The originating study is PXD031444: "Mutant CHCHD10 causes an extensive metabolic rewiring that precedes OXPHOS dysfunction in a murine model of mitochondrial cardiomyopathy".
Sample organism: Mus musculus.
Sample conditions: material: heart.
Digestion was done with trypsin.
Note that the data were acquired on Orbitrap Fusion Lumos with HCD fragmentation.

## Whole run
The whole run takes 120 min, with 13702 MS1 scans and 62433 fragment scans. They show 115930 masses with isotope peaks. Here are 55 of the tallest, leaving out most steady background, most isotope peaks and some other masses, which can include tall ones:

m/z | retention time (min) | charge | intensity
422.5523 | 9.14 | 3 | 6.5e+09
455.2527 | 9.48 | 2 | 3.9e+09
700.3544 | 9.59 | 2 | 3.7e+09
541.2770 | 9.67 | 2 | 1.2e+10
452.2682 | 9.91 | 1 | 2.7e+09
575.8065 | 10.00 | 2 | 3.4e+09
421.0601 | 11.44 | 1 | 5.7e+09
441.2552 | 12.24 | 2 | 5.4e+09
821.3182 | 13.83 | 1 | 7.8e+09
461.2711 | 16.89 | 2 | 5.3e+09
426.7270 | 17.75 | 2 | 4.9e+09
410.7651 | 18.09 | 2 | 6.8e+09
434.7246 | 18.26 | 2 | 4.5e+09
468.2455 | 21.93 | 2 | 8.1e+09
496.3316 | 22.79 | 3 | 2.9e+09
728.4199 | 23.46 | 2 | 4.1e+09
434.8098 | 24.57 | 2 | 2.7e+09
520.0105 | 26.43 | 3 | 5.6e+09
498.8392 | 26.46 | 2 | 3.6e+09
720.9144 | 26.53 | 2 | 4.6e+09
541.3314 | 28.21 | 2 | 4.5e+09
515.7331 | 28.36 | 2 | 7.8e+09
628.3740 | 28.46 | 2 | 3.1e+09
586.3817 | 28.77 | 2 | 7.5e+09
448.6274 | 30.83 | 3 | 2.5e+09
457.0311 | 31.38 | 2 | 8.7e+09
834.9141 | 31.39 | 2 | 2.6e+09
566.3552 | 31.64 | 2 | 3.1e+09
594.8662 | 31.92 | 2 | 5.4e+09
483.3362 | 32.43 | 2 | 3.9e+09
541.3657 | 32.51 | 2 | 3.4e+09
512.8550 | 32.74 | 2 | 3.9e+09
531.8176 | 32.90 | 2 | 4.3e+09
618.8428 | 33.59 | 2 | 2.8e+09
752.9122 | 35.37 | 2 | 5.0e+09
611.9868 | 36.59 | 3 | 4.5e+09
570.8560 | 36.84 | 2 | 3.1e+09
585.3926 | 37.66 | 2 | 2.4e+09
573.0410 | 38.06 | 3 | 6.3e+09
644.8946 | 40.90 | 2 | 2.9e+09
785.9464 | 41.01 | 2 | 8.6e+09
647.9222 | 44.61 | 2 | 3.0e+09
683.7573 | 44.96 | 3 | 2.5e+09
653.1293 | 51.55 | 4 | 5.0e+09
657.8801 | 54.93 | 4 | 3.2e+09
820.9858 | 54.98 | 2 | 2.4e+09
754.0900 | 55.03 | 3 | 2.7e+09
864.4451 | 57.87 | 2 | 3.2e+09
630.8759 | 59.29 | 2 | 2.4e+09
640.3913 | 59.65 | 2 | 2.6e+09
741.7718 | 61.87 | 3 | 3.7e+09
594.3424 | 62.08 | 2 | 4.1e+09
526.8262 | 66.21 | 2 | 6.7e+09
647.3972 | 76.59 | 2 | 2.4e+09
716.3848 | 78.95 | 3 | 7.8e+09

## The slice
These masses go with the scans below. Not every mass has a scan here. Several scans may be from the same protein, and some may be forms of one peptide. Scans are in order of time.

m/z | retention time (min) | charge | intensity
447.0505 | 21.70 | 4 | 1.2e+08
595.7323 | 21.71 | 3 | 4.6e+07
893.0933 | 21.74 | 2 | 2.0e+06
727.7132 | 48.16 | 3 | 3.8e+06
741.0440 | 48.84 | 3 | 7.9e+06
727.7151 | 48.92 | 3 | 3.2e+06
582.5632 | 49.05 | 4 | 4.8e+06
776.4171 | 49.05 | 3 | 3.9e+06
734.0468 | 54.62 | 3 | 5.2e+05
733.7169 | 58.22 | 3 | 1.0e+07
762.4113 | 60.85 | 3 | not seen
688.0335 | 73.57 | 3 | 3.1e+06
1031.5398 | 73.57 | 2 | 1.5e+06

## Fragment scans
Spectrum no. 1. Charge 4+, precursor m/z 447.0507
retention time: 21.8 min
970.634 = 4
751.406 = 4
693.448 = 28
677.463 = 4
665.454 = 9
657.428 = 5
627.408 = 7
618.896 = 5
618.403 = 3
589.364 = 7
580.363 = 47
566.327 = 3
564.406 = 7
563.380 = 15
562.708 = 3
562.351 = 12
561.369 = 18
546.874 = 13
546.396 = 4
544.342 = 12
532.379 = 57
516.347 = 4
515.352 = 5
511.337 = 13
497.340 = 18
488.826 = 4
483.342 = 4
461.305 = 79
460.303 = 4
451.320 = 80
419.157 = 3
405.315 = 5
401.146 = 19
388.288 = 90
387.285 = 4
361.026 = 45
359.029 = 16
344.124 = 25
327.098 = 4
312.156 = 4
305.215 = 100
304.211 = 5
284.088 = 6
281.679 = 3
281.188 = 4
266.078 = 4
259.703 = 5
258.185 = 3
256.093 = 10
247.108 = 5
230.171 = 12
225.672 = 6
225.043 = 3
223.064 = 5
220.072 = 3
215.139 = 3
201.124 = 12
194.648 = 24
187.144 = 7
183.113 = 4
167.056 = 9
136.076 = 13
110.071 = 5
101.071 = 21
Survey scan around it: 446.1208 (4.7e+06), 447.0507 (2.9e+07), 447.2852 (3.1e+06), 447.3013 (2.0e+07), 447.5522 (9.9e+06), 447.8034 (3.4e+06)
Peptide: VK[TMTpro]QK[TMTpro]LEK[TMTpro] 0.99
Marked peaks:
101.071 immonium Q
281.679 y2-H2O^2
305.215 tag ion
451.320 y1
515.352 b2-NH3
532.379 b2
546.874 b4^2
562.351 y2-H2O
562.708 y6^3
563.380 y4^2
580.363 y2
618.403 y5-H2O^2
618.896 y5-NH3^2
627.408 y5^2
693.448 y3

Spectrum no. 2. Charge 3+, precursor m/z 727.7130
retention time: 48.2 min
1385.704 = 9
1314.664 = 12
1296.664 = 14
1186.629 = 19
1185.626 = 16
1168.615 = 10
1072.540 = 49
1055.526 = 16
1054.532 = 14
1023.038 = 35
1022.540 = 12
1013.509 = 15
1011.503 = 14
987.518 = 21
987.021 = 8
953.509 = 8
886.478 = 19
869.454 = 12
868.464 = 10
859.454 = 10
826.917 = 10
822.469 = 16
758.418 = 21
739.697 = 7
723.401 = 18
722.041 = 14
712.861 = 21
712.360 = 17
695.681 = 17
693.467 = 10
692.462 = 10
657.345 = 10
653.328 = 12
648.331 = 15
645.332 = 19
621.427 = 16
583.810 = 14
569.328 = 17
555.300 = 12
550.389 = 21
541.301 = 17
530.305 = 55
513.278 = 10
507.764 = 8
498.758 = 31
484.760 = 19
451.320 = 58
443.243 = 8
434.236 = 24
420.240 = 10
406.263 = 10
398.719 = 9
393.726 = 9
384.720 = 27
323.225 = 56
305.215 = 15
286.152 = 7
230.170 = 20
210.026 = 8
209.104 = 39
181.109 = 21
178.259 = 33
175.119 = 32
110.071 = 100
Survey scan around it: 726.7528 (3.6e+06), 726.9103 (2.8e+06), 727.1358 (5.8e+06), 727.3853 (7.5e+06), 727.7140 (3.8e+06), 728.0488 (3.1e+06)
Peptide: [TMTpro]-HAD[Dehydrated]SVAELGEQIDNLQR 0.60 or [TMTpro]-HADS[Dehydrated]VAELGEQIDNLQR 0.25 or something unlisted 0.15
Same sequence; the site is what is uncertain.
Marked peaks for the leading candidate:
110.071 immonium H
175.119 y1
286.152 y2-NH3
305.215 tag ion
398.719 b5^2
434.236 b6^2
498.758 b7^2
513.278 y4-NH3
530.305 y4
555.300 b8^2
583.810 b9^2
645.332 y5
648.331 b10^2
712.360 b11^2
712.861 b11^2 iso1
722.041 precursor-NH3^3
758.418 y6
868.464 y7-H2O
869.454 y7-NH3
886.478 y7
1054.532 y9-H2O
1072.540 y9
1185.626 y10
1186.629 y10 iso1
1296.664 y11-H2O
1314.664 y11
1385.704 y12

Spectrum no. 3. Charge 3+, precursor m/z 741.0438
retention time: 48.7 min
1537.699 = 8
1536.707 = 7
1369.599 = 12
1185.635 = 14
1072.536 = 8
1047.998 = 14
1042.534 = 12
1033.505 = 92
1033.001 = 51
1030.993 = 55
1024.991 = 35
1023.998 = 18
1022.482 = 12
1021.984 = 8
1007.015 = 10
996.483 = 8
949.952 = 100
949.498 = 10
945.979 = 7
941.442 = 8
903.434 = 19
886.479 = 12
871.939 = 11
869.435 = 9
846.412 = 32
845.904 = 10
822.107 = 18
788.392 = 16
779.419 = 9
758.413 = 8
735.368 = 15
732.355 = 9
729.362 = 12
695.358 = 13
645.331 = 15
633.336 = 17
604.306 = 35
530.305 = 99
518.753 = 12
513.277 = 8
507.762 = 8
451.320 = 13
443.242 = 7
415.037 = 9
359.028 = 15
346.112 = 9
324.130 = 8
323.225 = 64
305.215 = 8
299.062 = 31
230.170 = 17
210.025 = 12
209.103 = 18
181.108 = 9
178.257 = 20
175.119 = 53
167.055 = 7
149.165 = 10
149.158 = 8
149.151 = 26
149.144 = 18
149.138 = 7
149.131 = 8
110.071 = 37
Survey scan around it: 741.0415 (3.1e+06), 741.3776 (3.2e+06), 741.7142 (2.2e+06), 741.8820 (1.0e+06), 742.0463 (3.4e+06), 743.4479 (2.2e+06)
Peptide: [TMTpro]-HADSVAELGEQIDNLQR with a sodium ion in place of a proton (+21.982 Da) (unlocalised) 0.90
Marked peaks:
110.071 immonium H
175.119 y1
305.215 tag ion
443.242 b6^2
513.277 y4-NH3
518.753 b7^2
530.305 y4
645.331 y5
732.355 b11^2
735.368 precursor-NH3^3
758.413 y6
788.392 y14-H2O^2
845.904 y15-H2O^2
846.412 b13^2
886.479 y7
903.434 b14^2
1023.998 b16^2
1072.536 y9

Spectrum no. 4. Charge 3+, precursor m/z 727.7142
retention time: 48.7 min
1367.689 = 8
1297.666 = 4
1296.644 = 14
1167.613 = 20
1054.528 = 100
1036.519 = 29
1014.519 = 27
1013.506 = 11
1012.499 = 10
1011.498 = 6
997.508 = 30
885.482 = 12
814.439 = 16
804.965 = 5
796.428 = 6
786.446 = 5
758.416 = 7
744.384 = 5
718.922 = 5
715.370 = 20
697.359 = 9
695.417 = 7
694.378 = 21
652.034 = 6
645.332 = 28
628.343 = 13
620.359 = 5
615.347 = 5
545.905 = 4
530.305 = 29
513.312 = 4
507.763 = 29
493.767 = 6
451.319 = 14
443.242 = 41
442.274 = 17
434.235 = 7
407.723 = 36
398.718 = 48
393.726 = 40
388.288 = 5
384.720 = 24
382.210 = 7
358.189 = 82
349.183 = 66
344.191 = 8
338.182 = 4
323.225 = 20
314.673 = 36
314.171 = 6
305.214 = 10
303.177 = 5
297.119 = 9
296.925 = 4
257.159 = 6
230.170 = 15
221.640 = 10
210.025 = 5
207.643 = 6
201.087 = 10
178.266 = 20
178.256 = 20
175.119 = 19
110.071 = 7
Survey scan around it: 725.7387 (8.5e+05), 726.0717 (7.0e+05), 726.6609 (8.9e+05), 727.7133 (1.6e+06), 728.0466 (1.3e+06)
Compared with scan 3, the neutral mass is about 39.99 Da lighter. Recurring here: scan 3's b6^2, y1, y4, y5 and y6.
Peptide: [TMTpro]-HADSVAELGE[Dehydrated]QIDNLQR 0.85 or something unlisted 0.15
Marked peaks:
110.071 immonium H
175.119 y1
201.087 internal AE
221.640 b1^2
257.159 b2^2
297.119 internal GE[Dehydrated]Q
303.177 y2
305.214 tag ion
314.171 internal AEL
314.673 b3^2
349.183 b4-H2O^2
358.189 b4^2
398.718 b5-H2O^2
407.723 b5^2
434.235 b6-H2O^2
442.274 b1
443.242 b6^2
507.763 b7^2
513.312 b2
530.305 y4
628.343 b3
645.332 y5
697.359 b4-H2O
715.370 b4
758.416 y6
786.446 a5
796.428 b5-H2O
814.439 b5
885.482 b6
997.508 y8
1014.519 b7
1036.519 y9-H2O
1054.528 y9
1167.613 y10
1296.644 y11
1367.689 y12

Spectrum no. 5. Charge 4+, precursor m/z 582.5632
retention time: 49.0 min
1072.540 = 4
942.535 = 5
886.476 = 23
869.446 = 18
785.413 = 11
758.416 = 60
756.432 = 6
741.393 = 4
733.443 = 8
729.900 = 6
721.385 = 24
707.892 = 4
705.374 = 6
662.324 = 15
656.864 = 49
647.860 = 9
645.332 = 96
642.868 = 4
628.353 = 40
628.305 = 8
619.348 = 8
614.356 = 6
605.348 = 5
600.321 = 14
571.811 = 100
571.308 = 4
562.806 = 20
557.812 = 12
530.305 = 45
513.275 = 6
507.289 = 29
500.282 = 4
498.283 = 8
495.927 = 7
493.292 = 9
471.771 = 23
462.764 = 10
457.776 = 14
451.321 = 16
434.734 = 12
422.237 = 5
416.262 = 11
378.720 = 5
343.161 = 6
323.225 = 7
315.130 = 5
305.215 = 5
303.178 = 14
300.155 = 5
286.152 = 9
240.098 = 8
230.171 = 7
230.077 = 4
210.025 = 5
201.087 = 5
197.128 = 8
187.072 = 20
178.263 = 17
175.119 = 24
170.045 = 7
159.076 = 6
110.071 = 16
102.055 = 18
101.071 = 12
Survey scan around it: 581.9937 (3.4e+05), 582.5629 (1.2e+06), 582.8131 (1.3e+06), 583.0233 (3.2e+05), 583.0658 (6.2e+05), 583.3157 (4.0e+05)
Against scan 3, the neutral mass is about 106.11 Da heavier. Recurring here: that scan's y1, y4, y5, y6, y7 and y9. Moved by the same mass, divided by the ion's charge: that scan's b7^2 to 571.811 (b8^2 here), b11^2 to 785.413 (b12^2 here).
Peptide: K[TMTpro]HADSVAELGEQIDNLQR 0.55 or [TMTpro]-KHADSVAELGEQIDNLQR 0.40
Same sequence; the site is what is uncertain.
Marked peaks for the leading candidate:
101.071 immonium Q
102.055 immonium E
110.071 immonium H
159.076 internal AD-CO
175.119 y1
187.072 internal AD
201.087 internal AE
230.077 internal DN
286.152 y2-NH3
300.155 internal VAE
303.178 y2
305.215 tag ion
315.130 internal GEQ
343.161 internal IDN
378.720 b4^2
416.262 y3
422.237 b5^2
434.734 y7-H2O^2
462.764 b6-H2O^2
471.771 b6^2
498.283 b7-H2O^2
507.289 b7^2
513.275 y4-NH3
530.305 y4
562.806 b8-H2O^2
571.811 b8^2
619.348 b9-H2O^2
628.305 y5-NH3
628.353 b9^2
645.332 y5
647.860 b10-H2O^2
656.864 b10^2
721.385 b11^2
741.393 y6-NH3
756.432 b4
758.416 y6
785.413 b12^2
869.446 y7-NH3
886.476 y7
942.535 b6
1072.540 y9

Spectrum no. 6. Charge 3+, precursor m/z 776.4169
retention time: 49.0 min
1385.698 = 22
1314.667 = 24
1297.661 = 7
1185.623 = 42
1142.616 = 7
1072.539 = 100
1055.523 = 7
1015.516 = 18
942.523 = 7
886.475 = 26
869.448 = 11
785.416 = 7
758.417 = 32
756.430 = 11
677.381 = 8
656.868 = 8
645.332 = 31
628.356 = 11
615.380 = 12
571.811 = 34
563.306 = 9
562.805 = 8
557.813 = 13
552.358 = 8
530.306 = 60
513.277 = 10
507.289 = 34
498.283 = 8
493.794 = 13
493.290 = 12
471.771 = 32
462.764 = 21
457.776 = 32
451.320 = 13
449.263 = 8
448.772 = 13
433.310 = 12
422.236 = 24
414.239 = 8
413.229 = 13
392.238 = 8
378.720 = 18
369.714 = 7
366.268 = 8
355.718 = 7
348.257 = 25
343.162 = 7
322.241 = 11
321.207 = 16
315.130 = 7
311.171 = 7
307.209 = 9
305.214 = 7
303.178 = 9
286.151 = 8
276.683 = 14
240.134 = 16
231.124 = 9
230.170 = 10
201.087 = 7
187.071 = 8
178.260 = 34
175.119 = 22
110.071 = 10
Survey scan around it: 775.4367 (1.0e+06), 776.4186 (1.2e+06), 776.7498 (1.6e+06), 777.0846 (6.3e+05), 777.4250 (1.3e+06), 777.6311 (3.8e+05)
Against scan 3, this peptide measures about 106.12 Da heavier. The peaks in common include scan 3's y1, y4, y5, y6, y7 and y9. Moved by the same mass, divided by the ion's charge: that scan's b7^2 to 571.811 (b8^2 here), b11^2 to 785.416 (b12^2 here).
Peptide: [TMTpro]-KHADSVAELGEQIDNLQR 0.98
Marked peaks:
110.071 immonium H
175.119 y1
187.071 internal AD
201.087 internal AE
276.683 b2-H2O^2
286.151 y2-NH3
303.178 y2
305.214 tag ion
315.130 internal GEQ
321.207 b3^2
343.162 internal IDN
369.714 b4-H2O^2
378.720 b4^2
413.229 b5-H2O^2
422.236 b5^2
433.310 b1
462.764 b6-H2O^2
471.771 b6^2
498.283 b7-H2O^2
507.289 b7^2
513.277 y4-NH3
530.306 y4
552.358 b2-H2O
562.805 b8-H2O^2
563.306 b8-H2O^2 iso1
571.811 b8^2
628.356 b9^2
645.332 y5
656.868 b10^2
756.430 b4
758.417 y6
785.416 b12^2
869.448 y7-NH3
886.475 y7
1015.516 y8
1072.539 y9
1142.616 b8
1185.623 y10
1314.667 y11
1385.698 y12

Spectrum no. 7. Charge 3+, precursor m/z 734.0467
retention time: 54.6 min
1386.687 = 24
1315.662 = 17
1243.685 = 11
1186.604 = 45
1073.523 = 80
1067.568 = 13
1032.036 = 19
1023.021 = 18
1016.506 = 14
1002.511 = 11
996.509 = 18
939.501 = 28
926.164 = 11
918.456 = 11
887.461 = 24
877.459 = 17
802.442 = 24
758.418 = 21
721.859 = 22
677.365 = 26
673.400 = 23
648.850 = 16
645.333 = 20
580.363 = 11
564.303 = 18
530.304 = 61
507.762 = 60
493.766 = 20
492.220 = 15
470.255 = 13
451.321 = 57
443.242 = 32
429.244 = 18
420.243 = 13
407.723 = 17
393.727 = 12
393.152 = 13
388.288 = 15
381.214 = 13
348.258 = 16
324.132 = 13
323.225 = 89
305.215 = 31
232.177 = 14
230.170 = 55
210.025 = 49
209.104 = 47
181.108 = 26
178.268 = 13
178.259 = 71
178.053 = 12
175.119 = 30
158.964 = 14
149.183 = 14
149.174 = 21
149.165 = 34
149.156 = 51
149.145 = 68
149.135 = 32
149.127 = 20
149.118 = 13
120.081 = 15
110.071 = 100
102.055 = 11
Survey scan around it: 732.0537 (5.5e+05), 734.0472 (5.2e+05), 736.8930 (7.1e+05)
Against scan 4, the neutral mass is about 19.00 Da heavier. Shared peaks include scan 4's b5^2, b6^2, b7^2, y1, y4, y5 and y6. Moved by the same mass: scan 4's y8 to 1016.506, y9 to 1073.523, y10 to 1186.604, y11 to 1315.662, y12 to 1386.687.
Peptide: [TMTpro]-HADSVAELGEQ[Deamidated]IDNLQR 0.99
Marked peaks:
102.055 immonium E
110.071 immonium H
175.119 y1
305.215 tag ion
407.723 b5^2
443.242 b6^2
507.762 b7^2
530.304 y4
564.303 b8^2
645.333 y5
721.859 b11^2
758.418 y6
887.461 y7
996.509 b7-H2O
1016.506 y8
1073.523 y9
1186.604 y10
1315.662 y11
1386.687 y12

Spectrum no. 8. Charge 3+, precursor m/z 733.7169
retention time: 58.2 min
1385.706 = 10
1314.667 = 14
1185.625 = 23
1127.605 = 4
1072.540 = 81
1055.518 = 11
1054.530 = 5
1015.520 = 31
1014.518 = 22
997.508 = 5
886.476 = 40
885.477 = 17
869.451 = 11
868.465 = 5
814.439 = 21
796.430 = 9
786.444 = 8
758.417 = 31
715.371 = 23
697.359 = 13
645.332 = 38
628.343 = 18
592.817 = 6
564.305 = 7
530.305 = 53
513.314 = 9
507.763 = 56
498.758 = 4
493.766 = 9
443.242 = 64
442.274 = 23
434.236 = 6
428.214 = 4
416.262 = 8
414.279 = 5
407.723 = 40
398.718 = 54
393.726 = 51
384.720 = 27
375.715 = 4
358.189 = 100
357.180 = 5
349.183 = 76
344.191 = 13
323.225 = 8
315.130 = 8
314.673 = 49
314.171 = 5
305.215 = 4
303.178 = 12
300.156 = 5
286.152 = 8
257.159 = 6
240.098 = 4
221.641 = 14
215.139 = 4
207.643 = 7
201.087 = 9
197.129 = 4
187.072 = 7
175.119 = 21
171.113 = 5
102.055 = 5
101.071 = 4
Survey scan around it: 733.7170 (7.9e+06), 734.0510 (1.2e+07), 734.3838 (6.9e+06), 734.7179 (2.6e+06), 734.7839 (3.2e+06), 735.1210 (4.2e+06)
Against scan 7, the neutral mass is about 0.99 Da lighter. Shared peaks include that scan's b5^2, b6^2, b7^2, b8^2, y1, y4, y5 and y6. Moved by the same mass: scan 7's y7 to 886.476, y8 to 1015.520, y9 to 1072.540, y10 to 1185.625, y11 to 1314.667.
Peptide: [TMTpro]-HADSVAELGEQIDNLQR 0.99
Marked peaks:
101.071 immonium Q
102.055 immonium E
171.113 internal VA
175.119 y1
187.072 internal AD
201.087 internal AE
221.641 b1^2
257.159 b2^2
286.152 y2-NH3
300.156 internal VAE
303.178 y2
305.215 tag ion
314.171 internal AEL
314.673 b3^2
315.130 internal GEQ
349.183 b4-H2O^2
357.180 internal QID
358.189 b4^2
398.718 b5-H2O^2
407.723 b5^2
414.279 a1
416.262 y3
428.214 internal LGEQ
434.236 b6-H2O^2
442.274 b1
443.242 b6^2
498.758 b7-H2O^2
507.763 b7^2
513.314 b2
530.305 y4
564.305 b8^2
592.817 b9^2
628.343 b3
645.332 y5
697.359 b4-H2O
715.371 b4
758.417 y6
786.444 a5
796.430 b5-H2O
814.439 b5
868.465 y7-H2O
869.451 y7-NH3
885.477 b6
886.476 y7
997.508 y8-H2O
1014.518 b7
1015.520 y8
1054.530 y9-H2O
1055.518 y9-NH3
1072.540 y9
1127.605 b8
1185.625 y10
1314.667 y11
1385.706 y12

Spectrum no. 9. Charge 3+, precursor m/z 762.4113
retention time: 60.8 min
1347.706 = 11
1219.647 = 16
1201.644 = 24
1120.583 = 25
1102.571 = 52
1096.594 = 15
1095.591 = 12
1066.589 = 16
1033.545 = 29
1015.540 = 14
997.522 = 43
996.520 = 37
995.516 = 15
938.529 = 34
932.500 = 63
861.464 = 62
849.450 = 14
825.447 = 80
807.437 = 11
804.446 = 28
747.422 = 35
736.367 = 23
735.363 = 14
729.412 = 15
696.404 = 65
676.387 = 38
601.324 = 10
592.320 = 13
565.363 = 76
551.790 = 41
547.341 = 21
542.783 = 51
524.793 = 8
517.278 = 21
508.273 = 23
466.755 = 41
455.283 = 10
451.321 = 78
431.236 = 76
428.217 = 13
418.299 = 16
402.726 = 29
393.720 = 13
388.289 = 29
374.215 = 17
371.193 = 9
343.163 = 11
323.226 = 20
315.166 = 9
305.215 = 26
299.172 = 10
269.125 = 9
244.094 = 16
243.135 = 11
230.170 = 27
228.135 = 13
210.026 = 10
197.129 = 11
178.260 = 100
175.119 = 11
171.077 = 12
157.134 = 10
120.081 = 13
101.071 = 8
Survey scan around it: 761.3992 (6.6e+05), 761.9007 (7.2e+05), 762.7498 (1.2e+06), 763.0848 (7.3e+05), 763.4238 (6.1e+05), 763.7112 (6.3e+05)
Peptide: [TMTpro]-LEEAGGATSVQIEMNK[TMTpro] 0.90
Marked peaks:
101.071 immonium Q
228.135 internal VQ
243.135 internal IE
305.215 tag ion
315.166 internal SVQ
371.193 internal QIE
418.299 b1
451.321 y1
524.793 y6-H2O^2
547.341 b2
565.363 y2
676.387 b3
696.404 y3
729.412 b4-H2O
747.422 b4
804.446 b5
807.437 y4-H2O
825.447 y4
861.464 b6
932.500 b7
938.529 y5
1015.540 b8-H2O
1033.545 b8
1066.589 y6
1102.571 b9-H2O
1120.583 b9
1201.644 b10-H2O
1219.647 b10
1347.706 b11

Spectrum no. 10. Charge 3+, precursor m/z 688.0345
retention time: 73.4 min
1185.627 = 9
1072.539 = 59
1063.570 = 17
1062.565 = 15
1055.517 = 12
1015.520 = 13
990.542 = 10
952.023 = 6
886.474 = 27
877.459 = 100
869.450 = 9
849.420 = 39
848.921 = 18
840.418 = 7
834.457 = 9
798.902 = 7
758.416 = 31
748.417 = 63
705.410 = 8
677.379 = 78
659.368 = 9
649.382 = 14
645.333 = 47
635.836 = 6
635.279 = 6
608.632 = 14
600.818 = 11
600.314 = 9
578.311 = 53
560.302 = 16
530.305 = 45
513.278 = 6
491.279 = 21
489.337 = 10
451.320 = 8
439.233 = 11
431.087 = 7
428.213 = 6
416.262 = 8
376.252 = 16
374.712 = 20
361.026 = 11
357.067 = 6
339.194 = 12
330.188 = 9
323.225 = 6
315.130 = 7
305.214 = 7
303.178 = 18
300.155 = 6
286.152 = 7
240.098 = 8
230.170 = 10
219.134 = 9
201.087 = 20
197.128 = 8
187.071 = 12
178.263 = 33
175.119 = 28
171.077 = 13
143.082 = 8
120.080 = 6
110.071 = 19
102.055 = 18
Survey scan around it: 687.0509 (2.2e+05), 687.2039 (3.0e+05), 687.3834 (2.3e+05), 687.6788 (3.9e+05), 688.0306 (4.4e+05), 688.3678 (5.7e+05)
Relative to scan 8, the neutral mass is about 137.05 Da lighter. Shared peaks include that scan's y3, y4, y5, y6, y7, y8, y9 and y10. Shifted by that mass: scan 8's b4 to 578.311 (b3 here), b5 to 677.379 (b4 here), b6 to 748.417 (b5 here), b7 to 877.459 (b6 here), b8 to 990.542 (b7 here).
Peptide: [TMTpro]-ADSVAELGEQIDNLQR 0.99
Marked peaks:
102.055 immonium E
175.119 y1
187.071 internal GE
201.087 internal AE
286.152 y2-NH3
300.155 internal VAE
303.178 y2
305.214 tag ion
315.130 internal GEQ
376.252 b1
416.262 y3
428.213 internal LGEQ
491.279 b2
513.278 y4-NH3
530.305 y4
560.302 b3-H2O
578.311 b3
645.333 y5
649.382 a4
659.368 b4-H2O
677.379 b4
748.417 b5
758.416 y6
869.450 y7-NH3
877.459 b6
886.474 y7
990.542 b7
1015.520 y8
1055.517 y9-NH3
1072.539 y9
1185.627 y10

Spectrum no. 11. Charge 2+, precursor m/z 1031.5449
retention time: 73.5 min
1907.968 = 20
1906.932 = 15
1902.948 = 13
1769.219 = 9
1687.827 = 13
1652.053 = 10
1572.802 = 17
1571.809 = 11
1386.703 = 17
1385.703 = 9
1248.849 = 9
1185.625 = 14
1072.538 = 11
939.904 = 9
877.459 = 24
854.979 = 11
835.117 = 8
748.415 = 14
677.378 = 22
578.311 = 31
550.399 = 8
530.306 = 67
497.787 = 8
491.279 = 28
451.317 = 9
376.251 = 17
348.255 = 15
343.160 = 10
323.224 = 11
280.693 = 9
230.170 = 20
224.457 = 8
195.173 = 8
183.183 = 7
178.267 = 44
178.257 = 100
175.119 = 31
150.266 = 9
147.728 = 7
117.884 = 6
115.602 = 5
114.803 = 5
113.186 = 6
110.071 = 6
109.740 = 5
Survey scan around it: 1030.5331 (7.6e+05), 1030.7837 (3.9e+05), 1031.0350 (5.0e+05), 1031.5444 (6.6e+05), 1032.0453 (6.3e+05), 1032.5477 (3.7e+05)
The same neutral mass as scan 10, at another charge and at about the same time. Shared peaks include scan 10's b3, b4, b5, b6, y1, y4, y9 and y10.
Peptide: [TMTpro]-ADSVAELGEQIDNLQR 0.99
Marked peaks:
175.119 y1
343.160 internal IDN
348.255 a1
376.251 b1
491.279 b2
530.306 y4
578.311 b3
677.378 b4
748.415 b5
877.459 b6
1072.538 y9
1185.625 y10
1385.703 y12
1571.809 y14
1572.802 y14 iso1

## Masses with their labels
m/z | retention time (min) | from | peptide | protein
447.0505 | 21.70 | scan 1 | VK[TMTpro]QK[TMTpro]LEK[TMTpro] | Myh6 (or a close relative)
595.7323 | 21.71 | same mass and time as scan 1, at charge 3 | VK[TMTpro]QK[TMTpro]LEK[TMTpro] | Myh6 (or a close relative)
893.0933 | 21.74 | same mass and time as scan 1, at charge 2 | VK[TMTpro]QK[TMTpro]LEK[TMTpro] | Myh6 (or a close relative)
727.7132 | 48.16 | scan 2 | [TMTpro]-HAD[Dehydrated]SVAELGEQIDNLQR (site uncertain) | Myh6 (or a close relative)
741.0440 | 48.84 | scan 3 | [TMTpro]-HADSVAELGEQIDNLQR and a sodium ion in place of a proton (+21.982 Da), position not fixed by the fragments | Myh6 (or a close relative)
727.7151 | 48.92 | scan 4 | [TMTpro]-HADSVAELGE[Dehydrated]QIDNLQR | Myh6 (or a close relative)
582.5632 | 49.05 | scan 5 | K[TMTpro]HADSVAELGEQIDNLQR (site uncertain) | Myh6 (or a close relative)
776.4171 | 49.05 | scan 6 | [TMTpro]-KHADSVAELGEQIDNLQR | Myh6 (or a close relative)
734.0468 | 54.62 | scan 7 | [TMTpro]-HADSVAELGEQ[Deamidated]IDNLQR | Myh6 (or a close relative)
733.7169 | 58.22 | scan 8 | [TMTpro]-HADSVAELGEQIDNLQR | Myh6 (or a close relative)
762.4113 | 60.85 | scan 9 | [TMTpro]-LEEAGGATSVQIEMNK[TMTpro] | Myh6 (or a close relative)
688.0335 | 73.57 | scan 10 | [TMTpro]-ADSVAELGEQIDNLQR | Myh6 (or a close relative)
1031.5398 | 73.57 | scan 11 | [TMTpro]-ADSVAELGEQIDNLQR | Myh6 (or a close relative)

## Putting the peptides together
- Scans 1, 2, 3, 4, 5, 6, 7, 8, 9, 10 and 11: 5 peptides of Myosin-6 (Myh6, Q02566). These scans cover residues 1152-1167 and 1197-1221 of its 1938 residues. Each could also come from a close relative.